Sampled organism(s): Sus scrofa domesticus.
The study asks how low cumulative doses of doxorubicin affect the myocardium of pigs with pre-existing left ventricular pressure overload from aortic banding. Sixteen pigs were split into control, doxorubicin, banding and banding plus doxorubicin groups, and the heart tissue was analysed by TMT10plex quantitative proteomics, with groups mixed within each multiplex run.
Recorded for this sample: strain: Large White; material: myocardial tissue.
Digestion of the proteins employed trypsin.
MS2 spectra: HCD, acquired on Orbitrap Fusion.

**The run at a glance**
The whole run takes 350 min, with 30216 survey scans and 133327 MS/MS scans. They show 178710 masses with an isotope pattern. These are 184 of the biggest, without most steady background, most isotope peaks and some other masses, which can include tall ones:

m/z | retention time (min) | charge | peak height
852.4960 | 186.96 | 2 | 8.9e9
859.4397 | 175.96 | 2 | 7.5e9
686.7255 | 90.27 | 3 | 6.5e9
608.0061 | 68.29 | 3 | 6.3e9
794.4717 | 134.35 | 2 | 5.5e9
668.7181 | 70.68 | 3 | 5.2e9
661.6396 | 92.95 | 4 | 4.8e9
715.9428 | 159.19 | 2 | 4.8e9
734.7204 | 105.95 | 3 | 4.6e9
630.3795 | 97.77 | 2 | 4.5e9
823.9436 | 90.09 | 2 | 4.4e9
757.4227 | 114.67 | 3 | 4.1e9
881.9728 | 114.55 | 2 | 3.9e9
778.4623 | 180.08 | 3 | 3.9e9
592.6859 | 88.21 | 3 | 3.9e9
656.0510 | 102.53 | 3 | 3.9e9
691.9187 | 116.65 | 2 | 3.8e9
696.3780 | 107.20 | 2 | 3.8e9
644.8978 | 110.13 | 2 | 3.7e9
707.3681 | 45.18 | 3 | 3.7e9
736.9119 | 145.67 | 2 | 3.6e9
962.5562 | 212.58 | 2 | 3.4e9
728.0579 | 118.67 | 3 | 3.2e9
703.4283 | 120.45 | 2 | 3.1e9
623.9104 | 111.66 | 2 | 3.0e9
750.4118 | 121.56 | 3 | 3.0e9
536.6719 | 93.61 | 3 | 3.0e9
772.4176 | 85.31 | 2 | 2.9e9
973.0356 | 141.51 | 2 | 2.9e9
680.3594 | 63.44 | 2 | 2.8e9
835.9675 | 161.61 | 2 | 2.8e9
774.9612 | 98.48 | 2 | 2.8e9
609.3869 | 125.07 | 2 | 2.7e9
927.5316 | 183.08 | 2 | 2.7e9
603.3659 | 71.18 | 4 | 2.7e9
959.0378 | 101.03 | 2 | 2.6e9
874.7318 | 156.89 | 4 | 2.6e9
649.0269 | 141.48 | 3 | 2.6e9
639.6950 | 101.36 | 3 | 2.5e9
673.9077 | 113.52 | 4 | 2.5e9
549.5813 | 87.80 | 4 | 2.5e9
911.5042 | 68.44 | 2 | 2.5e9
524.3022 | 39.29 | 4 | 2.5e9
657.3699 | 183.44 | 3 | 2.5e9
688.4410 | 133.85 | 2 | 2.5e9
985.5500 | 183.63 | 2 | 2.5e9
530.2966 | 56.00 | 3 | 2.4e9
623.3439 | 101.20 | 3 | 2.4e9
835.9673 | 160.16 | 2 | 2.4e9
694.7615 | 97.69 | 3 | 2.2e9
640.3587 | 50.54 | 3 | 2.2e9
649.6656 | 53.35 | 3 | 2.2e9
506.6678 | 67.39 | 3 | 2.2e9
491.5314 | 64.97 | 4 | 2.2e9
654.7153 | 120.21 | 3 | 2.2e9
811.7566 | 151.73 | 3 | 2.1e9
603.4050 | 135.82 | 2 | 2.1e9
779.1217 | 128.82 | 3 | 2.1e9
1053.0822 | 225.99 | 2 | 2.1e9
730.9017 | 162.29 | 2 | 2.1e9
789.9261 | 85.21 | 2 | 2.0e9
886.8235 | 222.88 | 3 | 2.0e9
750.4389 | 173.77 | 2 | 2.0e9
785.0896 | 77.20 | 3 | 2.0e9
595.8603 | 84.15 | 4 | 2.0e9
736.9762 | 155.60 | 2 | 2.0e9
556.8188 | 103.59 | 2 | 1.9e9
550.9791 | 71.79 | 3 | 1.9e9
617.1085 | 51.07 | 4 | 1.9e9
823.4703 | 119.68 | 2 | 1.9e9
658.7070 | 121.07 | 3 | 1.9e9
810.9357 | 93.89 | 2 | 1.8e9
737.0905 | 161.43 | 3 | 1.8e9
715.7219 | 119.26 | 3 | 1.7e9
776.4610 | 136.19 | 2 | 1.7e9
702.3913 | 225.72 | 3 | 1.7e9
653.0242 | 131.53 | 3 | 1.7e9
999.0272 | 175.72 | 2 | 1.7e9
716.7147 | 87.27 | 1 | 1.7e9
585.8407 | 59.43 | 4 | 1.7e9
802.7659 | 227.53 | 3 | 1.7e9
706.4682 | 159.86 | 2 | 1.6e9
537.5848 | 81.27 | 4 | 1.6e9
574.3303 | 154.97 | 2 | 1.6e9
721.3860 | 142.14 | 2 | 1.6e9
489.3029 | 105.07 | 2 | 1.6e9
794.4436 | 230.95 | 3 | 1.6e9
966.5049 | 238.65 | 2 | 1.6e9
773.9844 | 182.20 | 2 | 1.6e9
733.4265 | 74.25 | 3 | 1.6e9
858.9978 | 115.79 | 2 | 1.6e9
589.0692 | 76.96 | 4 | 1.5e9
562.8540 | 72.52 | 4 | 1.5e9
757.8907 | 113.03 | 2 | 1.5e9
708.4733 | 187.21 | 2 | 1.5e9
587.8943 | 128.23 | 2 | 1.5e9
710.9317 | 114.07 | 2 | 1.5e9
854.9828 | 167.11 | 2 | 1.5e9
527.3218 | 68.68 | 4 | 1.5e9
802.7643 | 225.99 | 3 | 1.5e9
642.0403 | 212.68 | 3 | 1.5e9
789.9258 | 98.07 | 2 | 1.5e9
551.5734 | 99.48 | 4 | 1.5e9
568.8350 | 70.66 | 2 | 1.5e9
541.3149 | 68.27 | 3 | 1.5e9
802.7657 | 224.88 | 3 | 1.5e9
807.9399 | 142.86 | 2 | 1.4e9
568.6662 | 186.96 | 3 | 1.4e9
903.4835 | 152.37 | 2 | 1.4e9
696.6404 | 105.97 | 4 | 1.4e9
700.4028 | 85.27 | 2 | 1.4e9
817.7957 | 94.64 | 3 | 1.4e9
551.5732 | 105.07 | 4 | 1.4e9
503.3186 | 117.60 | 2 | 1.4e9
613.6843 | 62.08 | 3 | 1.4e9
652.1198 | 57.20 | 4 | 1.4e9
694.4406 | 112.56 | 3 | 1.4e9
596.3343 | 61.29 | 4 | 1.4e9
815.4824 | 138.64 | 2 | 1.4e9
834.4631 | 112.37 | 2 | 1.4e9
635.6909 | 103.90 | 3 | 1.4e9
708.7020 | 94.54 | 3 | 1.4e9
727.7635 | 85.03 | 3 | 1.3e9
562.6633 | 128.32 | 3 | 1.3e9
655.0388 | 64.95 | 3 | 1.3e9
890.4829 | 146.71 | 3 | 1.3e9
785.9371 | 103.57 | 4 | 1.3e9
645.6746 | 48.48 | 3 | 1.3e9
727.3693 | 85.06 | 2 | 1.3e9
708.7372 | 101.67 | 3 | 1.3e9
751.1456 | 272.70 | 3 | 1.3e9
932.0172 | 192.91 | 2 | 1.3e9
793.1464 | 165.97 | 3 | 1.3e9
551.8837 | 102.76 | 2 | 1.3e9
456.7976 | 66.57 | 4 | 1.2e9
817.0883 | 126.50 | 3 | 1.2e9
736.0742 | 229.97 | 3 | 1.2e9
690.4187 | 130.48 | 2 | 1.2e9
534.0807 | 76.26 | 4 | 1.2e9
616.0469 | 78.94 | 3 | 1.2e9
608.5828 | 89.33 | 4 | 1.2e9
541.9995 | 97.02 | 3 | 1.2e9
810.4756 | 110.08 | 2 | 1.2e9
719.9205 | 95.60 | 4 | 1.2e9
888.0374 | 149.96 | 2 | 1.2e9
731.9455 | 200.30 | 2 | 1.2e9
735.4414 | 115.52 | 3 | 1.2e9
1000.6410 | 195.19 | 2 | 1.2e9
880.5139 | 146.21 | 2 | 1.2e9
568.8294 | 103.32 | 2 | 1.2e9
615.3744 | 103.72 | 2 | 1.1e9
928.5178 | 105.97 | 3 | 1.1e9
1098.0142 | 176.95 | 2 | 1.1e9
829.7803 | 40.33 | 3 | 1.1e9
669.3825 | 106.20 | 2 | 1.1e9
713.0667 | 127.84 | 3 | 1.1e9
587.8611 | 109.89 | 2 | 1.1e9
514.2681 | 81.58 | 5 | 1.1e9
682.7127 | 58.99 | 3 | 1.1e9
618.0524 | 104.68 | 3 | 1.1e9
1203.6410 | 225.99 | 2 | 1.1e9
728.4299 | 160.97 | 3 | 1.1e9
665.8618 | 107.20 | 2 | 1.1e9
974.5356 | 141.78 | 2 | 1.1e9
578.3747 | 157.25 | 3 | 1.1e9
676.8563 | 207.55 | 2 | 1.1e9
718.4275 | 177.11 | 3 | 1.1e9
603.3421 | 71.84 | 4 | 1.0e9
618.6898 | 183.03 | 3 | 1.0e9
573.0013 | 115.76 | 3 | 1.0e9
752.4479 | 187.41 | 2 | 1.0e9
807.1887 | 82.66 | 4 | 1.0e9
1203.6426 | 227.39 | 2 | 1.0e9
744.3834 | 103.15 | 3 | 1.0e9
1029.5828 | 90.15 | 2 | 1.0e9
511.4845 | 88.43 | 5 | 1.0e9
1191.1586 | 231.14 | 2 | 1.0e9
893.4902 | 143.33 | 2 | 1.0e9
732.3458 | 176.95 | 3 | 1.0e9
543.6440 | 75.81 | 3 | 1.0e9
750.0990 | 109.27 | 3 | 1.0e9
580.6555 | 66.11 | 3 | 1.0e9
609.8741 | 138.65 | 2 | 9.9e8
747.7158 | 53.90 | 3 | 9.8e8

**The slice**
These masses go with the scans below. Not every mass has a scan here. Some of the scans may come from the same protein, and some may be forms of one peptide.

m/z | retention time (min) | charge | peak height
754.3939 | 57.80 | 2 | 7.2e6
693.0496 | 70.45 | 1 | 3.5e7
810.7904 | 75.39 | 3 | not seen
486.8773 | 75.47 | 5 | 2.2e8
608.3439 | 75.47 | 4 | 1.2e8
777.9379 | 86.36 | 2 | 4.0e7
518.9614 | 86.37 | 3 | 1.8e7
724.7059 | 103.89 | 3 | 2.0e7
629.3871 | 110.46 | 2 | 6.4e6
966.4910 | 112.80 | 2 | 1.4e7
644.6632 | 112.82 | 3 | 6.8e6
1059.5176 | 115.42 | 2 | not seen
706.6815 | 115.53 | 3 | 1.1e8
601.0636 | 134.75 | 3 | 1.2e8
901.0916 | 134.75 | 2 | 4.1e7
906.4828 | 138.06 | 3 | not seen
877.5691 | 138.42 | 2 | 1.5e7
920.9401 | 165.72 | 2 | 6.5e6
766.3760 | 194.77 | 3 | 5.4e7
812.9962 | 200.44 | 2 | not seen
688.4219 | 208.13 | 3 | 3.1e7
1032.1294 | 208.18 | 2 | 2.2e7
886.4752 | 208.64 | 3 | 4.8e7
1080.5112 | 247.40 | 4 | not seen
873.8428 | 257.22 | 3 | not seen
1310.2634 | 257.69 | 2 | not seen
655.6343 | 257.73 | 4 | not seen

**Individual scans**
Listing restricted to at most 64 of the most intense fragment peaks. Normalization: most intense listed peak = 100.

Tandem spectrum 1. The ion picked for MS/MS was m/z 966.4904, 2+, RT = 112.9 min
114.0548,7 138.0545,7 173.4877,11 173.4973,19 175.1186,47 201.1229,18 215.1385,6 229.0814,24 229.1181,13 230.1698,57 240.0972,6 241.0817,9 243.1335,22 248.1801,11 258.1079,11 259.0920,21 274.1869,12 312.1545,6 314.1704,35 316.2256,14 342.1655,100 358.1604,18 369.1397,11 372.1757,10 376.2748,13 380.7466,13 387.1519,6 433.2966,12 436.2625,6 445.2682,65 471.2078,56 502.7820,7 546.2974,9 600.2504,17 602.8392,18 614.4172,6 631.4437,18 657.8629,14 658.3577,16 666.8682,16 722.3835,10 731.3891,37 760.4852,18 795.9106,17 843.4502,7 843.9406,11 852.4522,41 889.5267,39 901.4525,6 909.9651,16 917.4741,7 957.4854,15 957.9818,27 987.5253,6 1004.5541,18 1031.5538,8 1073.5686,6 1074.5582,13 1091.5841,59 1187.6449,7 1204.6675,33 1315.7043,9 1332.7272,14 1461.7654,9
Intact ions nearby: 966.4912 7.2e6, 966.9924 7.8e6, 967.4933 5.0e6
Peptide candidates: {"[Acetyl]-ADLEEQLSDEEK[TMT6plex]VR": "very high"}
Protein: F-actin-capping protein subunit alpha-2 (CAPZA2, Q29221)
Peak labels: 342.17 = b3 | 1091.58 = y7 | 230.17 = tag ion | 471.21 = b4 | 175.12 = y1 | 852.45 = y12 2+ | 889.53 = y5 | 731.39 = y10 2+ | 314.17 = a3 | 1204.67 = y8 | 957.98 = parent-NH3 2+ | 229.08 = b2 | 243.13 = internal-LE | 259.09 = internal-EE | 602.84 = y8 2+ | 631.44 = y3 | 358.16 = internal-DLE | 1004.55 = y6 | 201.12 = internal-LS | 760.49 = y4 | 600.25 = b5 | 795.91 = y11 2+ | 909.97 = y13 2+ | 666.87 = y9 2+ | 658.36 = y9-NH3 2+ | 957.49 = parent-H2O 2+ | 657.86 = y9-H2O 2+ | 1332.73 = y9 | 229.12 = internal-DL | 1074.56 = y7-NH3 | 274.19 = y2 | 369.14 = internal-EEQ-H2O | 843.94 = y12-NH3 2+ | 258.11 = internal-EQ | 722.38 = y10-H2O 2+ | 372.18 = internal-LEE | 546.30 = y7 2+ | 1461.77 = y10 | 1315.70 = y9-NH3 | 241.08 = internal-EE-H2O | 114.05 = b1 | 1187.64 = y8-NH3 | 843.45 = y12-H2O 2+ | 901.45 = y13-NH3 2+ | 987.53 = y6-NH3 | 1073.57 = y7-H2O | 240.10 = internal-EQ-H2O | 387.15 = internal-EEQ | 614.42 = y3-NH3 | 215.14 = internal-LE-CO

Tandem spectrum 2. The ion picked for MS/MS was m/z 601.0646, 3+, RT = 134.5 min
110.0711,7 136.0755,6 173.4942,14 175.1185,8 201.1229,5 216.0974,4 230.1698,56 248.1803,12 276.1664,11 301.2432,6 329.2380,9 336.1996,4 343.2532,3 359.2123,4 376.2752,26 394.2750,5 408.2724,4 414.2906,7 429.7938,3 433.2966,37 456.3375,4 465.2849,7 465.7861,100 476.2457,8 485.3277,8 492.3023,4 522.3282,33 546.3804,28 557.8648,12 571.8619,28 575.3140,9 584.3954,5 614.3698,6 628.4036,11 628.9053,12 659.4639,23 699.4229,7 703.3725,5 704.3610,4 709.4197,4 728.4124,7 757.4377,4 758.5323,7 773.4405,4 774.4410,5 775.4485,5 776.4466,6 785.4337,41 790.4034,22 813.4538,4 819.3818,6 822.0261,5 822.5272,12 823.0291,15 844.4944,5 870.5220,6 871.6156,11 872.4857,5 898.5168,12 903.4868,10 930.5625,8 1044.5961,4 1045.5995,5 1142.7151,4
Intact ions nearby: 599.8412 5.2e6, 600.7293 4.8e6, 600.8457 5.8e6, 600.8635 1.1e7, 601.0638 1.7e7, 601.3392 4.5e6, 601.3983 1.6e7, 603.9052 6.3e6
Peptide candidates: {"[TMT6plex]-EK[TMT6plex]VDLVLLGK[TMT6plex]": "very high"}
Protein: Electron transfer flavoprotein subunit beta (ETFB, Q6UAQ8)
Peak labels: 465.79 = b4 2+ | 230.17 = tag ion | 433.30 = y2 | 522.33 = b5 2+ | 546.38 = y3 | 571.86 = b6 2+ | 376.28 = y1 | 659.46 = y4 | 628.91 = b7 2+ iso1 | 871.62 = y6 | 628.40 = b7 2+ | 930.56 = b4 | 758.53 = y5 | 1142.72 = b6 | 359.21 = b1 | 408.27 = b3 2+
Apparently also in the isolation window: [TMT6plex]-ALAEGGGILSQVAETR [z=3] - 175.12 = y1 | 276.17 = y2 | 414.29 = b2 | 476.25 = y4 | 485.33 = b3 | 575.31 = y5 | 614.37 = b4 | 703.37 = y6 | 728.41 = b6 | 785.43 = b7 | 790.40 = y7 | 898.52 = b8 | 903.49 = y8

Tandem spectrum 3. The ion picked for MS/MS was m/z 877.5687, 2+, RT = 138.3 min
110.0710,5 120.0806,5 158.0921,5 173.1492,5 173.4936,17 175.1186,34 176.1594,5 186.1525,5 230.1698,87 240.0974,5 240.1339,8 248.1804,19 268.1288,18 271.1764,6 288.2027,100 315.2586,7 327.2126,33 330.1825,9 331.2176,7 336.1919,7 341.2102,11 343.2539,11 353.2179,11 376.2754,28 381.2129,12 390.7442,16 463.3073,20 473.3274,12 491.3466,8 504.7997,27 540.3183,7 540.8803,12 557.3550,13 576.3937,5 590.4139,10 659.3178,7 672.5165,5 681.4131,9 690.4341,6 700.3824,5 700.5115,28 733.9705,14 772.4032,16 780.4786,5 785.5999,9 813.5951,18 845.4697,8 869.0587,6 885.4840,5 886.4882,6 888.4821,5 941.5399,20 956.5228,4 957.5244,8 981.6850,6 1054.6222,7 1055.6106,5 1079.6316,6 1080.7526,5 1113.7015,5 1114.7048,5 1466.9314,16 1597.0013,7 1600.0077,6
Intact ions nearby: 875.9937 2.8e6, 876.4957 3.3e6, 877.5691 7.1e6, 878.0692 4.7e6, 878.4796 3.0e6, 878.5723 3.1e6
Peptide candidates: {"[TMT6plex]-LK[TMT6plex]LPAVVTADLR": "very high"}
Protein: Electron transfer flavoprotein subunit beta (ETFB, Q6UAQ8)
Peak labels: 288.20 = y2 | 230.17 = tag ion | 175.12 = y1 | 700.51 = b2 | 941.54 = y9 | 813.60 = b3 | 1466.93 = b10 | 733.97 = b10 2+ | 540.88 = b6 2+ | 343.25 = b1 | 590.41 = b7 2+ | 785.60 = a3 | 315.26 = a1 | 1054.62 = y10 | 869.06 = parent-NH3 2+ | 271.18 = y2-NH3 | 981.69 = b5 | 1080.75 = b6 | 158.09 = y1-NH3 | 672.52 = a2

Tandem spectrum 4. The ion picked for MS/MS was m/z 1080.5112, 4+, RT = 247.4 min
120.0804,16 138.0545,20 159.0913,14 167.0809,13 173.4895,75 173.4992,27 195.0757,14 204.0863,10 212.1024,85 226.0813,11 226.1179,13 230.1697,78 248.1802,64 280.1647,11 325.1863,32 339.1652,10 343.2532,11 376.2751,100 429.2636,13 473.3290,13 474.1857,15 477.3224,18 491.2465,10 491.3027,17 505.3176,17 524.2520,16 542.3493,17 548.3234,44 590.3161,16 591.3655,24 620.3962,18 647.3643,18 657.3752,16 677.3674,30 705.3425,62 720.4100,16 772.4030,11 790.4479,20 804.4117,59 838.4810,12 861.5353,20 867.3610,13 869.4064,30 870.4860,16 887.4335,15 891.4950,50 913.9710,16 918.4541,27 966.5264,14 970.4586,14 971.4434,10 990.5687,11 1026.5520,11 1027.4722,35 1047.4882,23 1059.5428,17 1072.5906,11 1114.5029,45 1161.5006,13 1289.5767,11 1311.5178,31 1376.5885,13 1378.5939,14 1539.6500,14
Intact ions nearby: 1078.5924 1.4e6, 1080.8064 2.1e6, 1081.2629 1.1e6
Peptide candidates: {"[TMT6plex]-QAIDDDC[Carbamidomethyl]NQTGQM[Oxidation]TAGFLDWPQGTFASQVTLEGDK[TMT6plex]": "high"}
Protein: Electron transfer flavoprotein subunit beta (ETFB, Q6UAQ8)
Peak labels: 376.28 = y1 | 230.17 = tag ion | 891.50 = y6 | 548.32 = y3 | 677.37 = y4 | 790.45 = y5 | 491.30 = y2 | 542.35 = b3 | 120.08 = imm F | 657.38 = b4 | 887.43 = b6 | 159.09 = imm W | 1161.50 = b8 | 429.26 = b2 | 772.40 = b5 | 990.57 = y7 | 1289.58 = b9

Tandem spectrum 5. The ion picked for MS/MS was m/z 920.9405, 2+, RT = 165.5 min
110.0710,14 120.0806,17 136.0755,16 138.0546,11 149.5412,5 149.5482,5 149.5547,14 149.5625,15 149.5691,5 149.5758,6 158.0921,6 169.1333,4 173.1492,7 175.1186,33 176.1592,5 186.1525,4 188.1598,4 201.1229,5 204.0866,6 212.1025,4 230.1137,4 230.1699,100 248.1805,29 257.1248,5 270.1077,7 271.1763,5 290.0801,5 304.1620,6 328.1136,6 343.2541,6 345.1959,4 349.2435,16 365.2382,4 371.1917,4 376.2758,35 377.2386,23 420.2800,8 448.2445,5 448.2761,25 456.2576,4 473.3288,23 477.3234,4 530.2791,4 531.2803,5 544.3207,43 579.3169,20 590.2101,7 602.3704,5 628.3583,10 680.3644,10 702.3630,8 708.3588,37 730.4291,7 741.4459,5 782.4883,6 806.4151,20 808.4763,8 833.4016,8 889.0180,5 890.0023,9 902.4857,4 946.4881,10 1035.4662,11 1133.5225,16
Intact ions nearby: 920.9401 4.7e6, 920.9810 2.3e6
Peptide candidates: {"[TMT6plex]-FAMEPDDFDANALR": "very high"}
Protein: Protein disulfide-isomerase (A0A8D0U721)
Peak labels: 230.17 = tag ion | 544.32 = y5 | 708.36 = b4 | 175.12 = y1 | 448.28 = b2 | 377.24 = b1 | 579.32 = b3 | 806.42 = y7 | 120.08 = imm F | 349.24 = a1 | 1133.52 = y10 | 1035.47 = b7 | 680.36 = a4 | 420.28 = a2 | 590.21 = internal-PDDFD | 158.09 = y1-NH3 | 328.11 = internal-PDD | 271.18 = y2-NH3 | 257.12 = internal-ANA | 456.26 = y4-NH3

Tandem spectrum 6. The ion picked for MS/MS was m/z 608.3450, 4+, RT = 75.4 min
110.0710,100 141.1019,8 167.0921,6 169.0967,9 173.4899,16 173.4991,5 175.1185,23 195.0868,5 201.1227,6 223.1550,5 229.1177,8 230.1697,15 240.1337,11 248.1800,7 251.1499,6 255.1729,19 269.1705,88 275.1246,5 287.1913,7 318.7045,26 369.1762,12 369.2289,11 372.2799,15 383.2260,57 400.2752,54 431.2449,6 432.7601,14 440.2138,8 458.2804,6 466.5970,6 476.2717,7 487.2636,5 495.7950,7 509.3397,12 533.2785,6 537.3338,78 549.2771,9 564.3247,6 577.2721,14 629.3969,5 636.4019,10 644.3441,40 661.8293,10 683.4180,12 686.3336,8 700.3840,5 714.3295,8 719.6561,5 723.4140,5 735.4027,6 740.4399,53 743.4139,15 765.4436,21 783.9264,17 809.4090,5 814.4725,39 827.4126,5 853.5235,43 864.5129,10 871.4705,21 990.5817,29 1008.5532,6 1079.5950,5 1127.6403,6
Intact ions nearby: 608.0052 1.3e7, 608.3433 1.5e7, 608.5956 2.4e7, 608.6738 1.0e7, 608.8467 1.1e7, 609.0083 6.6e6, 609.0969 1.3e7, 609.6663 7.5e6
Peptide candidates: {"[TMT6plex]-GIHVEVPAAEAHHLGPLQVAR": "very high"}
Protein: Electron transfer flavoprotein subunit beta (ETFB, Q6UAQ8)
Peak labels: 110.07 = imm H | 269.17 = b3 2+ | 537.33 = b3 | 383.23 = b5 2+ | 400.28 = b2 | 740.44 = y7 | 853.52 = y8 | 990.58 = y9 | 318.70 = b4 2+ | 175.12 = y1 | 765.44 = b5 | 783.93 = y15 2+ | 372.28 = a2 | 230.17 = tag ion | 577.27 = internal-PAAEAH | 432.76 = b6 2+ | 683.42 = y6 | 509.34 = a3 | 369.18 = internal-PAAE | 240.13 = internal-PAA | 636.40 = b4 | 864.51 = b6 | 169.10 = internal-PA | 440.21 = internal-PAAEA | 229.12 = internal-VE | 141.10 = internal-PA-CO | 287.19 = b1 | 495.80 = y9 2+ | 735.40 = y14 2+ | 1127.64 = y10 | 564.32 = y10 2+ | 201.12 = internal-VE-CO | 251.15 = internal-IH | 723.41 = y7-NH3 | 275.12 = internal-HH | 223.16 = internal-IH-CO
Apparently also in the isolation window: [TMT6plex]-VEADVAGHGQEVLIR [z=3] - 458.28 = b2 | 629.40 = y5 | 644.34 = b4 | 743.41 = b5 | 814.47 = y7 | 871.47 = b7 | 1008.55 = y9 | 1079.60 = y10

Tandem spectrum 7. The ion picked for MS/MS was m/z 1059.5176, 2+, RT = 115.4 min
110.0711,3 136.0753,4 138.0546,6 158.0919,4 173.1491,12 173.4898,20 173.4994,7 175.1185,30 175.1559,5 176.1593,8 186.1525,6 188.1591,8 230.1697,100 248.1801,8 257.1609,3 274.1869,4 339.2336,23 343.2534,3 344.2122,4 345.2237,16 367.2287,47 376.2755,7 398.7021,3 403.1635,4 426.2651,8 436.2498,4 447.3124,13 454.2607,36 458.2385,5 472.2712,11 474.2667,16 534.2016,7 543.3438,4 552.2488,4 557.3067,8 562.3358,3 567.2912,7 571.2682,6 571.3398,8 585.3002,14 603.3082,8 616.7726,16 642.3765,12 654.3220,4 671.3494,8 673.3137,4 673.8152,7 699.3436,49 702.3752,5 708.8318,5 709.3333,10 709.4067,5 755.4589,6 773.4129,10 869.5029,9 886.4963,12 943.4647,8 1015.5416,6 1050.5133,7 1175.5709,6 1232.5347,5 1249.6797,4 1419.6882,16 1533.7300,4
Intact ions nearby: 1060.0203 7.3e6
Peptide candidates: {"[TMT6plex]-HSMNPFC[Carbamidomethyl]EIAVEEAVR": "very high"}
Protein: Electron transfer flavoprotein subunit beta (ETFB, Q6UAQ8)
Peak labels: 230.17 = tag ion | 699.34 = b4 | 367.23 = b1 | 454.26 = b2 | 175.12 = y1 | 339.23 = a1 | 345.22 = y3 | 474.27 = y4 | 616.77 = b8 2+ | 1419.69 = y12 | 585.30 = b3 | 886.50 = y8 | 773.41 = y7 | 426.27 = a2 | 671.35 = a4 | 557.31 = a3 | 603.31 = y5 | 943.46 = b6 | 534.20 = internal-PFC[Carbamidomethyl]E | 567.29 = b3-H2O | 1050.51 = parent-H2O 2+ | 1175.57 = y10 | 1015.54 = y9 | 702.38 = y6 | 708.83 = b10 2+ | 1232.53 = b8 | 158.09 = y1-NH3 | 673.31 = b9 2+ | 436.25 = b2-H2O | 403.16 = internal-C[Carbamidomethyl]EI | 274.19 = y2 | 1533.73 = y13 | 257.16 = y2-NH3 | 110.07 = imm H
Apparently also in the isolation window: [TMT6plex]-NQVALNPQNTVFDAK[TMT6plex] [z=2] - 376.28 = y1 | 447.31 = y2 | 472.27 = b2 | 562.34 = y3 | 571.34 = b3 | 642.38 = b4 | 709.41 = y4 | 755.46 = b5 | 869.50 = b6

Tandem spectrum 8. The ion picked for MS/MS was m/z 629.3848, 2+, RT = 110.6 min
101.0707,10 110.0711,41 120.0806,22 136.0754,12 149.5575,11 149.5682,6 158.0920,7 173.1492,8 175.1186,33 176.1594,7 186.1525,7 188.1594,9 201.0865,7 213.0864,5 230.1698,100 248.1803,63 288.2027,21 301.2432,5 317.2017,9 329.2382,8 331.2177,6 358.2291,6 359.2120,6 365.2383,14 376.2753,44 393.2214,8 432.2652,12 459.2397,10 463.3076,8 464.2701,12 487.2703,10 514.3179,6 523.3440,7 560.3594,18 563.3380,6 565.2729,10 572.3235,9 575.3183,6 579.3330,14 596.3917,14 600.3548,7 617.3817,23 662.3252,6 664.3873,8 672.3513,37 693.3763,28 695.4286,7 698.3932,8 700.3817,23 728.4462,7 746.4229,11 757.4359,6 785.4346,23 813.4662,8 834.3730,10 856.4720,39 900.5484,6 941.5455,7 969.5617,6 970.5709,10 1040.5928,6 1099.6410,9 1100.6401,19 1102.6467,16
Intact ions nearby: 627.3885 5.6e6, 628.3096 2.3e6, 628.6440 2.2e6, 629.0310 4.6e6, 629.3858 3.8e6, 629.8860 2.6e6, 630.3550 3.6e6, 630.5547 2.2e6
Peptide candidates: {"[TMT6plex]-SFVTAFK[TMT6plex]": "high"}
Protein: Protein disulfide-isomerase (A0A8D0U721)
Peak labels: 230.17 = tag ion | 376.28 = y1 | 120.08 = imm F | 464.27 = b2 | 317.20 = b1 | 664.39 = b4 | 695.43 = y4 | 523.34 = y2 | 563.34 = b3
Apparently also in the isolation window: [TMT6plex]-EAGAGGLAIAVEGPSK[TMT6plex] [z=3] - 463.31 = y2 | 487.27 = b3 | 560.36 = y3 | 617.38 = y4 | 672.35 = b6 | 746.42 = y5 | 785.43 = b7 | 856.47 = b8 | 969.56 = b9 | 1040.59 = b10

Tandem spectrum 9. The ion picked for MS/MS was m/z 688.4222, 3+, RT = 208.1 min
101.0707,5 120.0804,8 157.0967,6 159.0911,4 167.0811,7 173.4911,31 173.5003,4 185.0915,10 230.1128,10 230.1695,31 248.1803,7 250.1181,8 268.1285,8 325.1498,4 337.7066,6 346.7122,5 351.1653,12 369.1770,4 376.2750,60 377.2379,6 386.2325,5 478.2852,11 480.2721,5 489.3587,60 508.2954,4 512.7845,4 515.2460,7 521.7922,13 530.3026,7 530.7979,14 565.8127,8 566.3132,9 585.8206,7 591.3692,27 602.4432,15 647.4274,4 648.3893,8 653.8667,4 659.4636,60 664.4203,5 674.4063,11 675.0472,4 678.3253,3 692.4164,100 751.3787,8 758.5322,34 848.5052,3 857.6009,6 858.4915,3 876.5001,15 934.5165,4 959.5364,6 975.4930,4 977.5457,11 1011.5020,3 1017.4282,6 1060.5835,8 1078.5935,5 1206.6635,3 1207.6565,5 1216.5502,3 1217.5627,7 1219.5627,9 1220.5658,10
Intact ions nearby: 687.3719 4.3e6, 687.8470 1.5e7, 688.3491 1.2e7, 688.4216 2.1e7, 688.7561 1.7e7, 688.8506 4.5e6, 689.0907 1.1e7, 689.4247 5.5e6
Peptide candidates: {"[TMT6plex]-FTITPSTTQVVGILK[TMT6plex]": "very high"}
Protein: F-actin-capping protein subunit alpha-2 (CAPZA2, Q29221)
Peak labels: 692.42 = b4 | 489.36 = y2 | 659.46 = y4 | 376.28 = y1 | 758.53 = y5 | 230.17 = tag ion | 591.37 = b3 | 602.44 = y3 | 876.50 = b6 | 977.55 = b7 | 478.29 = b2 | 674.41 = b4-H2O | 230.11 = internal-TQ | 185.09 = internal-PS | 120.08 = imm F | 1060.58 = b8-H2O | 167.08 = internal-PS-H2O | 515.25 = internal-PSTTQ | 959.54 = b7-H2O | 857.60 = y6 | 157.10 = internal-VG | 377.24 = b1 | 1078.59 = b8 | 1207.66 = b9 iso1 | 101.07 = imm Q | 664.42 = a4 | 1206.66 = b9 | 848.51 = a6 | 858.49 = b6-H2O

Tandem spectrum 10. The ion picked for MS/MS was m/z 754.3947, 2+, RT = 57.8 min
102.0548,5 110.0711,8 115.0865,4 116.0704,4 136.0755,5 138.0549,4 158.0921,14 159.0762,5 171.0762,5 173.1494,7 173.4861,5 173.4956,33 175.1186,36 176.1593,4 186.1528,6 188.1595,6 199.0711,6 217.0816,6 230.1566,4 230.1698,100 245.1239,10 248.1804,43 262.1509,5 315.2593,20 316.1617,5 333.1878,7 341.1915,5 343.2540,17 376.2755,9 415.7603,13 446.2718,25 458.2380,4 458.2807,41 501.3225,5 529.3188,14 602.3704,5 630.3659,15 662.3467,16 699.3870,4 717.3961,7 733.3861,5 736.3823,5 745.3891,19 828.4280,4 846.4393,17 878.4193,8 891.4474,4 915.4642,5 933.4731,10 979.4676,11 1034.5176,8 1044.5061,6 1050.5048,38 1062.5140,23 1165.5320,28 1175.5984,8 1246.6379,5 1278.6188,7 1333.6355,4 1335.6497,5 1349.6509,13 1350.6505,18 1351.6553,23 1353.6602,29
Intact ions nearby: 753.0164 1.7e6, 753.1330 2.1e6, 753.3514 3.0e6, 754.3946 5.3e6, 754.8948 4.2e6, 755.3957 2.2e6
Peptide candidates: {"[TMT6plex]-IDATSESELASR": "very high"}
Protein: Protein disulfide-isomerase (A0A8D0U721)
Peak labels: 230.17 = tag ion | 458.28 = b2 | 1050.50 = y10 | 175.12 = y1 | 1165.53 = y11 | 446.27 = y4 | 1062.51 = b8 | 315.26 = a1 | 745.39 = parent-H2O 2+ | 846.44 = b6 | 343.25 = b1 | 662.35 = y6 | 630.37 = b4 | 529.32 = b3 | 158.09 = y1-NH3 | 979.47 = y9 | 245.12 = y2-NH3 | 933.47 = b7 | 1034.52 = a8 | 1175.60 = b9 | 878.42 = y8 | 717.40 = b5 | 333.19 = y3 | 199.07 = internal-SE-H2O | 1044.51 = b8-H2O | 217.08 = internal-SE | 102.05 = imm E | 501.32 = a3 | 316.16 = y3-NH3 | 602.37 = a4 | 915.46 = b7-H2O | 1246.64 = b10 | 159.08 = internal-AS | 262.15 = y2 | 828.43 = b6-H2O | 699.39 = b5-H2O

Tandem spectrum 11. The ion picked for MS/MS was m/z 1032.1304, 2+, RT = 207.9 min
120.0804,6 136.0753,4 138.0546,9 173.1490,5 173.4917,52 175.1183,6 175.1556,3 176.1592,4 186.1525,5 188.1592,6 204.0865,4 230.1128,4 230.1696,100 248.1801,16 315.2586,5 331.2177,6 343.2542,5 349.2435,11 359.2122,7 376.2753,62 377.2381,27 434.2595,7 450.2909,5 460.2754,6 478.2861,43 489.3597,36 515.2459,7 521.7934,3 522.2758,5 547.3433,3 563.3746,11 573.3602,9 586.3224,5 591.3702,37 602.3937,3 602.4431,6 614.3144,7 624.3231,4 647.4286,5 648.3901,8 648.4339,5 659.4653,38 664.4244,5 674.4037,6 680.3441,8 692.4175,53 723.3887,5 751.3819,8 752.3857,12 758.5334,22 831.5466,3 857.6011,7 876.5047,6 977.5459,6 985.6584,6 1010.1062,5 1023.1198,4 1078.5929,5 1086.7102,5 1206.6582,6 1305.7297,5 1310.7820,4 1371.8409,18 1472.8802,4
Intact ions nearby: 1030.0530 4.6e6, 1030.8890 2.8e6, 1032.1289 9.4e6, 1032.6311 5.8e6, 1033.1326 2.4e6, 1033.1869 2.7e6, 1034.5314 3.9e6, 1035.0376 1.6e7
The same neutral mass as scan 9, at another charge and at about the same time. Shared peaks include scan 9's b8, b9, y1, y2, y3, y4, y5 and y6.
Peptide candidates: {"[TMT6plex]-FTITPSTTQVVGILK[TMT6plex]": "very high"}
Protein: F-actin-capping protein subunit alpha-2 (CAPZA2, Q29221)
Peak labels: 230.17 = tag ion | 376.28 = y1 | 692.42 = b4 | 478.29 = b2 | 659.47 = y4 | 591.37 = b3 | 489.36 = y2 | 377.24 = b1 | 758.53 = y5 | 1371.84 = y11 | 349.24 = a1 | 563.37 = a3 | 573.36 = b3-H2O | 857.60 = y6 | 515.25 = internal-PSTTQ | 614.31 = internal-PSTTQV | 602.44 = y3 | 674.40 = b4-H2O | 1206.66 = b9 | 876.50 = b6 | 460.28 = b2-H2O | 120.08 = imm F | 977.55 = b7 | 985.66 = y7 | 450.29 = a2 | 664.42 = a4 | 1305.73 = b10 | 1078.59 = b8 | 1086.71 = y8 | 1472.88 = y12 | 1023.12 = parent-H2O 2+ | 230.11 = internal-TQ

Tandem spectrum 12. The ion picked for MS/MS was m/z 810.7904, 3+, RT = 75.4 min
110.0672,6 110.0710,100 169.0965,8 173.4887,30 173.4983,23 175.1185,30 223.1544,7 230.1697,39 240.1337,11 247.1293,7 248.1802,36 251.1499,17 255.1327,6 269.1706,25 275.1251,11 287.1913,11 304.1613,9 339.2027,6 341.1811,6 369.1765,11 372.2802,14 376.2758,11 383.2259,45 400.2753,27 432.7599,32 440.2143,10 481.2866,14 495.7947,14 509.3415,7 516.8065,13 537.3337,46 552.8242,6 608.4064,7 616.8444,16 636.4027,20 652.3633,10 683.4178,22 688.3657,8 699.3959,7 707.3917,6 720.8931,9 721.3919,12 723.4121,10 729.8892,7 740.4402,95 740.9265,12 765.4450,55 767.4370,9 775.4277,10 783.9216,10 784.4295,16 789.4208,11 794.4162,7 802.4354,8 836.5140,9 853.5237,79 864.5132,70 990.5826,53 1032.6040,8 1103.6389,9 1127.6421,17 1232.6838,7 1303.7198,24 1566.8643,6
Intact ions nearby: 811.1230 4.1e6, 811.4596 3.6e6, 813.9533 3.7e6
Same neutral mass as scan 6, in a different charge state and at about the same time. Recurring here: scan 6's y1, y6, y7, y8, y9, y9 2+, y10 and y15 2+.
Peptide candidates: {"[TMT6plex]-GIHVEVPAAEAHHLGPLQVAR": "very high"}
Protein: Electron transfer flavoprotein subunit beta (ETFB, Q6UAQ8)
Peak labels: 110.07 = imm H | 740.44 = y7 | 853.52 = y8 | 864.51 = b6 | 765.45 = b5 | 990.58 = y9 | 537.33 = b3 | 383.23 = b5 2+ | 230.17 = tag ion | 432.76 = b6 2+ | 175.12 = y1 | 400.28 = b2 | 269.17 = b3 2+ | 1303.72 = b11 | 683.42 = y6 | 636.40 = b4 | 251.15 = internal-IH | 1127.64 = y10 | 616.84 = b10 2+ | 784.43 = y15 2+ iso1 | 372.28 = a2 | 481.29 = b7 2+ | 495.79 = y9 2+ | 516.81 = b8 2+ | 721.39 = b12 2+ iso1 | 287.19 = b1 | 369.18 = internal-PAAE | 240.13 = internal-PAA | 275.13 = internal-HH | 789.42 = b13 2+ | 783.92 = y15 2+ | 723.41 = y7-NH3 | 652.36 = b11 2+ | 440.21 = internal-PAAEA | 720.89 = b12 2+ | 1103.64 = b9 | 836.51 = a6 | 169.10 = internal-PA | 1032.60 = b8 | 247.13 = internal-HH-CO | 509.34 = a3 | 608.41 = a4 | 223.15 = internal-IH-CO | 1232.68 = b10 | 339.20 = internal-PLQ

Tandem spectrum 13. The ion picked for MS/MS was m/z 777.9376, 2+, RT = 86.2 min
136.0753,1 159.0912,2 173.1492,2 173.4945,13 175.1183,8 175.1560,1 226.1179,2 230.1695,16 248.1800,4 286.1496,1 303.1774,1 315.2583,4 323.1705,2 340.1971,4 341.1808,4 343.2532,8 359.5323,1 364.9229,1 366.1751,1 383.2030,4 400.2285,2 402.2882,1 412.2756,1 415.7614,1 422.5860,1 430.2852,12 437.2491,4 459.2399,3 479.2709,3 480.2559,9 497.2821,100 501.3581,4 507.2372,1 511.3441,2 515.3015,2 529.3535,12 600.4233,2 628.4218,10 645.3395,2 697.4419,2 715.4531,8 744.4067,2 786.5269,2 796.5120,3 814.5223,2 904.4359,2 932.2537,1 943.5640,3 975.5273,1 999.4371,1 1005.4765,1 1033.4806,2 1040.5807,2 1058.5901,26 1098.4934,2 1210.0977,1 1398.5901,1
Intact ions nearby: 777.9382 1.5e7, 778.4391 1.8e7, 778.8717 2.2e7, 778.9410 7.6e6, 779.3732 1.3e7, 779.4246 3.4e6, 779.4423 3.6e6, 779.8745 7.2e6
Peptide candidates: {"[TMT6plex]-LSVVSVEDPPQR": "very high"}
Protein: Electron transfer flavoprotein subunit beta (ETFB, Q6UAQ8)
Peak labels: 497.28 = y4 | 1058.59 = b8 | 230.17 = tag ion | 529.35 = b3 | 430.29 = b2 | 628.42 = b4 | 480.26 = y4-NH3 | 175.12 = y1 | 715.45 = b5 | 343.25 = b1 | 315.26 = a1 | 501.36 = a3 | 383.20 = y3-NH3 | 943.56 = b7 | 796.51 = b6-H2O | 479.27 = y4-H2O | 226.12 = internal-PQ | 511.34 = b3-H2O | 697.44 = b5-H2O | 400.23 = y3 | 814.52 = b6 | 600.42 = a4 | 323.17 = internal-PPQ | 786.53 = a6 | 1040.58 = b8-H2O | 412.28 = b2-H2O | 402.29 = a2 | 286.15 = y2-NH3 | 303.18 = y2
Apparently also in the isolation window: [TMT6plex]-GGDVSVC[Carbamidomethyl]EWYR [z=2] - 459.24 = b3 | 645.34 = b5 | 744.41 = b6 | 904.44 = b7 | 999.44 = y7 | 1033.48 = b8 | 1098.49 = y8

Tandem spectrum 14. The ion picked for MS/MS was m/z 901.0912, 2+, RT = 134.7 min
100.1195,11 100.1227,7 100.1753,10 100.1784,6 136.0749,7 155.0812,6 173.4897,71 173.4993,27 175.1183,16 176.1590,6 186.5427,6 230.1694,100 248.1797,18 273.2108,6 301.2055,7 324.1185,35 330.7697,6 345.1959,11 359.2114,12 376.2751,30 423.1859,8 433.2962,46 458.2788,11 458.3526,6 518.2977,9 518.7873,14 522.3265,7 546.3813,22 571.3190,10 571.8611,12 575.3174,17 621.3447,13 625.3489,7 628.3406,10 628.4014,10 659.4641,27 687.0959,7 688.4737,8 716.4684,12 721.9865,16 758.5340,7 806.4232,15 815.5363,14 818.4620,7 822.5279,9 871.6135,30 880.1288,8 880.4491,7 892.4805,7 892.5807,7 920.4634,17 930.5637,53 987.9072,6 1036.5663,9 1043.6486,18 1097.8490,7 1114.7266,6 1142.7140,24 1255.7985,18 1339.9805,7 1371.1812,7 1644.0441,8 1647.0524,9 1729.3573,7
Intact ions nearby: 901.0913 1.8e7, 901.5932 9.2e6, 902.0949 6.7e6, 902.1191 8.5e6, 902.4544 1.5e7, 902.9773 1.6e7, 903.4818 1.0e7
The same neutral mass as scan 2, in a different charge state and at about the same time. Shared peaks include that scan's b6 2+, b7 2+, y1, y2, y3, y4, y5 and y6.
Peptide candidates: {"[TMT6plex]-EK[TMT6plex]VDLVLLGK[TMT6plex]": "very high"}
Protein: Electron transfer flavoprotein subunit beta (ETFB, Q6UAQ8)
Peak labels: 230.17 = tag ion | 930.56 = b4 | 433.30 = y2 | 376.28 = y1 | 871.61 = y6 | 659.46 = y4 | 1142.71 = b6 | 546.38 = y3 | 1043.65 = b5 | 1255.80 = b7 | 721.99 = y9 2+ | 815.54 = b3 | 359.21 = b1 | 716.47 = b2 | 571.86 = b6 2+ | 628.40 = b7 2+ | 688.47 = a2 | 522.33 = b5 2+ | 758.53 = y5 | 892.58 = parent-NH3 2+ | 1114.73 = a6

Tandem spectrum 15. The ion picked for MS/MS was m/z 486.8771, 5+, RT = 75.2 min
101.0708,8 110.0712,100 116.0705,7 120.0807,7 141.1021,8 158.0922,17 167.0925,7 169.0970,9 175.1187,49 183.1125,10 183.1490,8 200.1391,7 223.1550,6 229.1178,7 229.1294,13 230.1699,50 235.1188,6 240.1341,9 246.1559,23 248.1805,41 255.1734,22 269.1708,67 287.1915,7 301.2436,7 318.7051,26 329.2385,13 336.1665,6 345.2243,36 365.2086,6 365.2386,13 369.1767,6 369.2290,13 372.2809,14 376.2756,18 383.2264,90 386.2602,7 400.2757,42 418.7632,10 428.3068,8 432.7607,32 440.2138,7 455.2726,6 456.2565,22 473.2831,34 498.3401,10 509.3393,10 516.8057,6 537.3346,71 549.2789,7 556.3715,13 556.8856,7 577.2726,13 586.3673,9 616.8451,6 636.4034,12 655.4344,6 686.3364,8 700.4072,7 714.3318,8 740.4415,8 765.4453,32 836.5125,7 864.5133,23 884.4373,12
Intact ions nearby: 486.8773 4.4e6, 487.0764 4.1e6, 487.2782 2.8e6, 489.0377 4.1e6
The same neutral mass as scan 12, in a different charge state and at about the same time. The peaks in common include scan 12's b5, b5 2+, b6, b6 2+, b8 2+, b10 2+, y1 and y7.
Peptide candidates: {"[TMT6plex]-GIHVEVPAAEAHHLGPLQVAR": "very high"}
Protein: Electron transfer flavoprotein subunit beta (ETFB, Q6UAQ8)
Peak labels: 110.07 = imm H | 383.23 = b5 2+ | 537.33 = b3 | 269.17 = b3 2+ | 230.17 = tag ion | 175.12 = y1 | 400.28 = b2 | 345.22 = y3 | 473.28 = y4 | 765.45 = b5 | 432.76 = b6 2+ | 318.71 = b4 2+ | 246.16 = y2 | 864.51 = b6 | 456.26 = y4-NH3 | 158.09 = y1-NH3 | 372.28 = a2 | 229.13 = y2-NH3 | 577.27 = internal-PAAEAH | 636.40 = b4 | 509.34 = a3 | 586.37 = y5 | 240.13 = internal-PAA | 169.10 = internal-PA | 740.44 = y7 | 141.10 = internal-PA-CO | 101.07 = imm Q | 440.21 = internal-PAAEA | 229.12 = internal-VE | 287.19 = b1 | 616.85 = b10 2+ | 369.18 = internal-PAAE | 455.27 = y4-H2O | 516.81 = b8 2+

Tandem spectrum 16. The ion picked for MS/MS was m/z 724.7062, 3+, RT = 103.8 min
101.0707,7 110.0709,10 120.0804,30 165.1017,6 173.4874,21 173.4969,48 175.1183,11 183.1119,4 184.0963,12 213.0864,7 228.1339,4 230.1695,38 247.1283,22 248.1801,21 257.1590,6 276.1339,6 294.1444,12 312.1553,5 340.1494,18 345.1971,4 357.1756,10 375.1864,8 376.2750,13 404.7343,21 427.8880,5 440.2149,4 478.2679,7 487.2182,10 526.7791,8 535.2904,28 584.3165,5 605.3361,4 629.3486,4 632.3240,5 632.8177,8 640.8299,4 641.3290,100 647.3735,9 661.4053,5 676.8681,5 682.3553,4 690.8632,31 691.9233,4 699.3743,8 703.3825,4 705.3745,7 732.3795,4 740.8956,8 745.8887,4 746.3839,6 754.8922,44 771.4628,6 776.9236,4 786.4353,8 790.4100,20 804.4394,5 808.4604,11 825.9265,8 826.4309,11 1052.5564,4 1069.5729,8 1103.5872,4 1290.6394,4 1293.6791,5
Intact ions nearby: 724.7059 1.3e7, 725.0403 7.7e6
Peptide candidates: no reliable match

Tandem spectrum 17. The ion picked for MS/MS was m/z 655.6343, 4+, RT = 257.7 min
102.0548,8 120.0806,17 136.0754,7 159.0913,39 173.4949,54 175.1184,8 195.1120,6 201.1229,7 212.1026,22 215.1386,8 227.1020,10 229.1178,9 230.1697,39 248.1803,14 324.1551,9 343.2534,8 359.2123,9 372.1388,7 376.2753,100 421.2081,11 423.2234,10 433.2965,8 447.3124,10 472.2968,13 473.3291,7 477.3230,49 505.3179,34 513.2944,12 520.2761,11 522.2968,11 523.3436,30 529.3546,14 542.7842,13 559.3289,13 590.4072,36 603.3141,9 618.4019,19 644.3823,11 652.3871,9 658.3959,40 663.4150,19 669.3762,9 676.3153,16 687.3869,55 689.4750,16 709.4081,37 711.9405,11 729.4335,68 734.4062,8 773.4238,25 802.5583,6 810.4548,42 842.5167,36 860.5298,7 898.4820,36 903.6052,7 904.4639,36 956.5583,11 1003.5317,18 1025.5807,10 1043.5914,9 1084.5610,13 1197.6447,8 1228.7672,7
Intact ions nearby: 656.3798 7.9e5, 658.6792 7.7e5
Peptide candidates: {"[TMT6plex]-EISQPNWIPPPEVTLVLTK[TMT6plex]": "very high"}
Protein: Protein disulfide-isomerase (A0A8D0U721)
Peak labels: 376.28 = y1 | 687.39 = b4 | 477.32 = y2 | 230.17 = tag ion | 159.09 = imm W | 590.41 = y3 | 898.48 = b6 | 663.42 = y10 2+ | 689.48 = y4 | 559.33 = b3 | 472.30 = b2 | 1084.56 = b7 | 520.28 = internal-PPPEV | 421.21 = internal-PPPE | 711.94 = y11 2+ | 423.22 = internal-PPEV | 669.38 = b4-H2O | 324.16 = internal-PPE | 359.21 = b1 | 102.05 = imm E | 1197.64 = b8 | 1228.77 = y9 | 903.61 = y6 | 802.56 = y5
Apparently also in the isolation window: [TMT6plex]-LSVEALNSLTGEFK[TMT6plex] [z=3] - 523.34 = y2 | 529.35 = b3 | 652.39 = y3 | 658.40 = b4 | 709.41 = y4 | 729.43 = b5 | 810.45 = y5 | 842.52 = b6 | 956.56 = b7 | 1043.59 = b8

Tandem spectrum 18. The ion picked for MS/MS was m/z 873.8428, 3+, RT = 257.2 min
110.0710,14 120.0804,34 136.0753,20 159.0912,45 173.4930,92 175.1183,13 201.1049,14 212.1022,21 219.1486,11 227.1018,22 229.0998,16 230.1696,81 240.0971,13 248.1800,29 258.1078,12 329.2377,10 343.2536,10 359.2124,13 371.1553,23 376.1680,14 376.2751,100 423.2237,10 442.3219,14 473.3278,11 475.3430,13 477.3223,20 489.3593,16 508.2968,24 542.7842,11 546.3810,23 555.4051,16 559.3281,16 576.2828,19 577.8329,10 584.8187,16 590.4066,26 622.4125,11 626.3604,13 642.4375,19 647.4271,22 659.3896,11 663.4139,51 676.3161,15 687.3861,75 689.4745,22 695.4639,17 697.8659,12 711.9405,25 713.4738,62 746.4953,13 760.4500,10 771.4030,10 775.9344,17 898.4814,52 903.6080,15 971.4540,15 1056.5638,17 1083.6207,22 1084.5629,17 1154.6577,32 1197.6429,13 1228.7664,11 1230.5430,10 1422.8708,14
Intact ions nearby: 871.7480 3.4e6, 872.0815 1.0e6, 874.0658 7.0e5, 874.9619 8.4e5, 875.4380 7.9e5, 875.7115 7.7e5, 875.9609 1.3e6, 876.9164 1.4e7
Same neutral mass as scan 17, in a different charge state. Shared peaks include that scan's y1, y2, y3, y4, y6, y9, y10 2+ and y11 2+.
Peptide candidates: {"[TMT6plex]-EISQPNWIPPPEVTLVLTK[TMT6plex]": "very high"}
Protein: Protein disulfide-isomerase (A0A8D0U721)
Peak labels: 376.28 = y1 | 230.17 = tag ion | 687.39 = b4 | 898.48 = b6 | 663.41 = y10 2+ | 159.09 = imm W | 590.41 = y3 | 711.94 = y11 2+ | 689.47 = y4 | 477.32 = y2 | 1084.56 = b7 | 1056.56 = a7 | 559.33 = b3 | 903.61 = y6 | 1422.87 = y11 | 359.21 = b1 | 1197.64 = b8 | 1228.77 = y9 | 659.39 = a4 | 423.22 = internal-PPEV

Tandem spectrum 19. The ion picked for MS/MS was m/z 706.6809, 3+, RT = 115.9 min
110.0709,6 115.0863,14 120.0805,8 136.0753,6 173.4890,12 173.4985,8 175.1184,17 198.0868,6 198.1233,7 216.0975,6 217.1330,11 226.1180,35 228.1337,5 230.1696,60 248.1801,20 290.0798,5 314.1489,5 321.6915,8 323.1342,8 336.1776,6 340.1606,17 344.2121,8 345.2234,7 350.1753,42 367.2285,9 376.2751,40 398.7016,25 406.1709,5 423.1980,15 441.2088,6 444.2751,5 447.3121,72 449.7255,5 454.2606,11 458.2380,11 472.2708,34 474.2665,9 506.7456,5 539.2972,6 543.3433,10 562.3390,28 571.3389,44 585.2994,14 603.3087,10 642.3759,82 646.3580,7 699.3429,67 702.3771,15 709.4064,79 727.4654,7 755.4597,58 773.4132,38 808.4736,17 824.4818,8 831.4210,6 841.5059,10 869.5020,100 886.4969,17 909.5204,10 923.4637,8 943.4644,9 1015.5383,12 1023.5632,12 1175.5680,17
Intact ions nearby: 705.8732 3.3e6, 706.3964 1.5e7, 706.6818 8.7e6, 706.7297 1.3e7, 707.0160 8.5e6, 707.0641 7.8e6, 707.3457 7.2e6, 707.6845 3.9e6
Same neutral mass as scan 7, in a different charge state. Recurring here: that scan's y3, y4, y5, y6, y7, y8, y9 and y10.
Peptide candidates: {"[TMT6plex]-HSMNPFC[Carbamidomethyl]EIAVEEAVR": "very high"}
Protein: Electron transfer flavoprotein subunit beta (ETFB, Q6UAQ8)
Peak labels: 699.34 = b4 | 230.17 = tag ion | 350.18 = b4 2+ | 773.41 = y7 | 398.70 = b5 2+ | 1175.57 = y10 | 175.12 = y1 | 886.50 = y8 | 702.38 = y6 | 585.30 = b3 | 1015.54 = y9 | 454.26 = b2 | 603.31 = y5 | 474.27 = y4 | 367.23 = b1 | 943.46 = b6 | 120.08 = imm F | 345.22 = y3 | 110.07 = imm H
Apparently also in the isolation window: [TMT6plex]-NQVALNPQNTVFDAK[TMT6plex] [z=3] - 376.28 = y1 | 447.31 = y2 | 472.27 = b2 | 562.34 = y3 | 571.34 = b3 | 642.38 = b4 | 709.41 = y4 | 755.46 = b5 | 808.47 = y5 | 869.50 = b6 | 909.52 = y6 | 1023.56 = y7

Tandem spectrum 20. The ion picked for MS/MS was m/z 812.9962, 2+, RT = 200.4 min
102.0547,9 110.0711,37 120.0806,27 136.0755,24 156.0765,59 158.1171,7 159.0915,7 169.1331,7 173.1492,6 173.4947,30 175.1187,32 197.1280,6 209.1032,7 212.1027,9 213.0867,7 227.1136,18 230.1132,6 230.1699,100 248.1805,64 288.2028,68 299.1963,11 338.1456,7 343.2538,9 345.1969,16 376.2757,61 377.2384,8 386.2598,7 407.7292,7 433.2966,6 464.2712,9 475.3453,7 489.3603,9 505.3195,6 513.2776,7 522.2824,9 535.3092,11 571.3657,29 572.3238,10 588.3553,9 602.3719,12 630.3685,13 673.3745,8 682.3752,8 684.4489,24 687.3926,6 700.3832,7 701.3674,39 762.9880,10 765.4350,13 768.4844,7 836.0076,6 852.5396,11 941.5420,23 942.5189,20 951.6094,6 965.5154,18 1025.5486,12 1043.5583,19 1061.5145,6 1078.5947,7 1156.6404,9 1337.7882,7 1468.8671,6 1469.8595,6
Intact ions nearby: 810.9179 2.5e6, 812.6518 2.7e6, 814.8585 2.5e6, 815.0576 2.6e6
Against scan 3, the neutral mass is about 129.14 Da lighter. Recurring here: that scan's b1, y1, y2 and y9. Shifted by that mass: scan 3's b2 to 571.37, b3 to 684.45, b5 to 852.54, b6 to 951.61, b10 to 1337.79.
Peptide candidates: {"[TMT6plex]-LK[Succinyl]LPAVVTADLR": "high"}
Protein: Electron transfer flavoprotein subunit beta (ETFB, Q6UAQ8)
Peak labels: 230.17 = tag ion | 288.20 = y2 | 175.12 = y1 | 571.37 = b2 | 684.45 = b3 | 941.54 = y9 | 852.54 = b5 | 343.25 = b1 | 1337.79 = b10 | 951.61 = b6

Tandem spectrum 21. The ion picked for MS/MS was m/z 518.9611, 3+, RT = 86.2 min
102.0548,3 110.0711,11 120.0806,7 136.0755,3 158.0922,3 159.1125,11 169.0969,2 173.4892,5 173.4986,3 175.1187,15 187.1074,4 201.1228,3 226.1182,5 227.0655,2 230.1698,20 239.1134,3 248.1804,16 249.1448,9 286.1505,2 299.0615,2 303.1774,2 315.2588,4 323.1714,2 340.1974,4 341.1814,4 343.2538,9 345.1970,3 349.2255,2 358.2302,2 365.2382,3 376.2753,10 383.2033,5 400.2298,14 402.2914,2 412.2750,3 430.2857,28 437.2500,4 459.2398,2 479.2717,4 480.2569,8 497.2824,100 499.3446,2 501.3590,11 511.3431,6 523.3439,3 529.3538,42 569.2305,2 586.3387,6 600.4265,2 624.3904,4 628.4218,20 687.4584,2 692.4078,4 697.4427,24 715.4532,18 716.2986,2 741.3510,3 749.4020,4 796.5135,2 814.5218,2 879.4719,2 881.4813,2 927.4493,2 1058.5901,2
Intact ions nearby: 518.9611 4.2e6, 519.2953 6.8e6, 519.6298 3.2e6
The same neutral mass as scan 13, in a different charge state and at about the same time. Recurring here: scan 13's b4, b5, b6, b8, y1, y2, y3 and y4.
Peptide candidates: {"[TMT6plex]-LSVVSVEDPPQR": "very high"}
Protein: Electron transfer flavoprotein subunit beta (ETFB, Q6UAQ8)
Peak labels: 497.28 = y4 | 529.35 = b3 | 430.29 = b2 | 697.44 = b5-H2O | 230.17 = tag ion | 628.42 = b4 | 715.45 = b5 | 175.12 = y1 | 400.23 = y3 | 159.11 = internal-SV-CO | 501.36 = a3 | 343.25 = b1 | 249.14 = y4 2+ | 480.26 = y4-NH3 | 511.34 = b3-H2O | 383.20 = y3-NH3 | 226.12 = internal-PQ | 315.26 = a1 | 479.27 = y4-H2O | 187.11 = internal-SV | 412.28 = b2-H2O | 102.05 = imm E | 158.09 = y1-NH3 | 741.35 = y6 | 323.17 = internal-PPQ | 286.15 = y2-NH3 | 600.43 = a4 | 303.18 = y2 | 687.46 = a5 | 169.10 = internal-SV-H2O | 927.45 = y8 | 402.29 = a2 | 814.52 = b6 | 796.51 = b6-H2O | 1058.59 = b8

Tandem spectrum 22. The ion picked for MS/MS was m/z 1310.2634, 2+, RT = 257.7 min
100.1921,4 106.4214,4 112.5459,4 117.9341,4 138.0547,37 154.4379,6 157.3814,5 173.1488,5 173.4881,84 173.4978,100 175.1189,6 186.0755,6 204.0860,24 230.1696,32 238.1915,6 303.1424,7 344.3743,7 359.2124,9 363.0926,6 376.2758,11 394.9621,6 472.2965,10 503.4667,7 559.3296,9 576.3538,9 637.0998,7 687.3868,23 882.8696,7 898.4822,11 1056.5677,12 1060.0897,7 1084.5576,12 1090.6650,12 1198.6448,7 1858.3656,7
The same neutral mass as scan 17, at another charge and at about the same time. Recurring here: scan 17's b1, b2, b3, b4, b6, b7 and y1.
Peptide candidates: {"[TMT6plex]-EISQPNWIPPPEVTLVLTK[TMT6plex]": "high"}
Protein: Protein disulfide-isomerase (A0A8D0U721)
Peak labels: 230.17 = tag ion | 687.39 = b4 | 1084.56 = b7 | 1056.57 = a7 | 376.28 = y1 | 898.48 = b6 | 472.30 = b2 | 559.33 = b3 | 359.21 = b1

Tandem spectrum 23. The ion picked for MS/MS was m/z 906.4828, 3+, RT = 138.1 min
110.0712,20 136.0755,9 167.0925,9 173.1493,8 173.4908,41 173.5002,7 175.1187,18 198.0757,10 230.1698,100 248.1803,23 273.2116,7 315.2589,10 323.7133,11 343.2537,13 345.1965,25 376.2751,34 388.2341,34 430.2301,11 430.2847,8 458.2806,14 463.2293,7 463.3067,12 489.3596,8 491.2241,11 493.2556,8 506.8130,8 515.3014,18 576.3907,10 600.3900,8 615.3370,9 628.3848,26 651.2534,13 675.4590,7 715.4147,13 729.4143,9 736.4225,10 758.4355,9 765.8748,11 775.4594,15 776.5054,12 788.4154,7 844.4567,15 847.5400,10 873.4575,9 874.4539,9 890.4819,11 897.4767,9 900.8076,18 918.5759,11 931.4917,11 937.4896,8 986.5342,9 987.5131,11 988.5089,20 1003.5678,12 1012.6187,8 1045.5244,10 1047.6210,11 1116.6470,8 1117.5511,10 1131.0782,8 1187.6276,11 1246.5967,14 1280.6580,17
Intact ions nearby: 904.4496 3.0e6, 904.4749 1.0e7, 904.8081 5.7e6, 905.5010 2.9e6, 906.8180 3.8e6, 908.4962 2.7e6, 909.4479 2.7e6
Peptide candidates: {"[TMT6plex]-DLGLSESGEEVNAAILDEGGRK[TMT6plex]": "very high"}
Protein: Protein disulfide-isomerase (A0A8D0U721)
Peak labels: 230.17 = tag ion | 388.23 = y5 2+ | 376.28 = y1 | 628.38 = b4 | 345.20 = b1 | 988.51 = b8 | 900.81 = parent-NH3 3+ | 515.30 = b3 | 844.46 = b6 | 775.46 = y5 | 458.28 = b2 | 1246.60 = b10 | 715.41 = b5 | 1003.57 = y7 | 931.49 = b7 | 323.71 = y4 2+ | 890.48 = y6 | 1117.55 = b9 | 1045.52 = y18 2+ | 736.42 = y12 2+ | 986.53 = y7-NH3 | 874.45 = y6-NH3 iso1 | 758.44 = y5-NH3 | 873.46 = y6-NH3 | 600.39 = a4 | 1116.65 = y8 | 937.49 = y16 2+ | 430.28 = a2

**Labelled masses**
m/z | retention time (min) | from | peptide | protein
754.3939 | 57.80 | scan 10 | [TMT6plex]-IDATSESELASR | Protein disulfide-isomerase (A0A8D0U721)
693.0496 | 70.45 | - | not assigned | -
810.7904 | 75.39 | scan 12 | [TMT6plex]-GIHVEVPAAEAHHLGPLQVAR | ETFB
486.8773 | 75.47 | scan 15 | [TMT6plex]-GIHVEVPAAEAHHLGPLQVAR | ETFB
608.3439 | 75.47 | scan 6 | [TMT6plex]-GIHVEVPAAEAHHLGPLQVAR | ETFB
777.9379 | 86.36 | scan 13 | [TMT6plex]-LSVVSVEDPPQR | ETFB
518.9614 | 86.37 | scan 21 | [TMT6plex]-LSVVSVEDPPQR | ETFB
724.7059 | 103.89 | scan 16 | not assigned | -
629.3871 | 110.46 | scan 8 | [TMT6plex]-SFVTAFK[TMT6plex] | Protein disulfide-isomerase (A0A8D0U721)
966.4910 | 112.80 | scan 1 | [Acetyl]-ADLEEQLSDEEK[TMT6plex]VR | CAPZA2
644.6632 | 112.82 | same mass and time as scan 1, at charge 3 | [Acetyl]-ADLEEQLSDEEK[TMT6plex]VR | CAPZA2
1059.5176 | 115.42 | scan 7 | [TMT6plex]-HSMNPFC[Carbamidomethyl]EIAVEEAVR | ETFB
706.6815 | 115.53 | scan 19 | [TMT6plex]-HSMNPFC[Carbamidomethyl]EIAVEEAVR | ETFB
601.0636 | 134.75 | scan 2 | [TMT6plex]-EK[TMT6plex]VDLVLLGK[TMT6plex] | ETFB
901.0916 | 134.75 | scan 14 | [TMT6plex]-EK[TMT6plex]VDLVLLGK[TMT6plex] | ETFB
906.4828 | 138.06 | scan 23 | [TMT6plex]-DLGLSESGEEVNAAILDEGGRK[TMT6plex] | Protein disulfide-isomerase (A0A8D0U721)
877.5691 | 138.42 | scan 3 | [TMT6plex]-LK[TMT6plex]LPAVVTADLR | ETFB
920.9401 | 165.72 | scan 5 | [TMT6plex]-FAMEPDDFDANALR | Protein disulfide-isomerase (A0A8D0U721)
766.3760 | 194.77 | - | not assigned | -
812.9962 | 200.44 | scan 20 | [TMT6plex]-LK[Succinyl]LPAVVTADLR | ETFB
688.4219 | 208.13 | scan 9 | [TMT6plex]-FTITPSTTQVVGILK[TMT6plex] | CAPZA2
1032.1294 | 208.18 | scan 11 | [TMT6plex]-FTITPSTTQVVGILK[TMT6plex] | CAPZA2
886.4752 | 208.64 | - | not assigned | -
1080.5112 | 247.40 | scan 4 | [TMT6plex]-QAIDDDC[Carbamidomethyl]NQTGQM[Oxidation]TAGFLDWPQGTFASQVTLEGDK[TMT6plex] | ETFB
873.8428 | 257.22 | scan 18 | [TMT6plex]-EISQPNWIPPPEVTLVLTK[TMT6plex] | Protein disulfide-isomerase (A0A8D0U721)
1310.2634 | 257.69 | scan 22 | [TMT6plex]-EISQPNWIPPPEVTLVLTK[TMT6plex] | Protein disulfide-isomerase (A0A8D0U721)
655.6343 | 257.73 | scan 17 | [TMT6plex]-EISQPNWIPPPEVTLVLTK[TMT6plex] | Protein disulfide-isomerase (A0A8D0U721)

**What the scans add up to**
- Scans 1, 9 and 11: 2 peptides of F-actin-capping protein subunit alpha-2 (CAPZA2, Q29221). These scans cover residues 2-15 and 179-193 of its 286 residues.
- Scans 2, 3, 4, 6, 7, 12, 13, 14, 15, 19, 20 and 21: 6 peptides of Electron transfer flavoprotein subunit beta (ETFB, Q6UAQ8). These scans cover residues 36-51, 86-106, 115-159, 175-186 and 222-233 of its 255 residues.
- Scans 5, 8, 10, 17, 18, 22 and 23: 5 peptides of Protein disulfide-isomerase (A0A8D0U721). These scans cover residues 166-177, 212-230 and 510-552 of its 691 residues.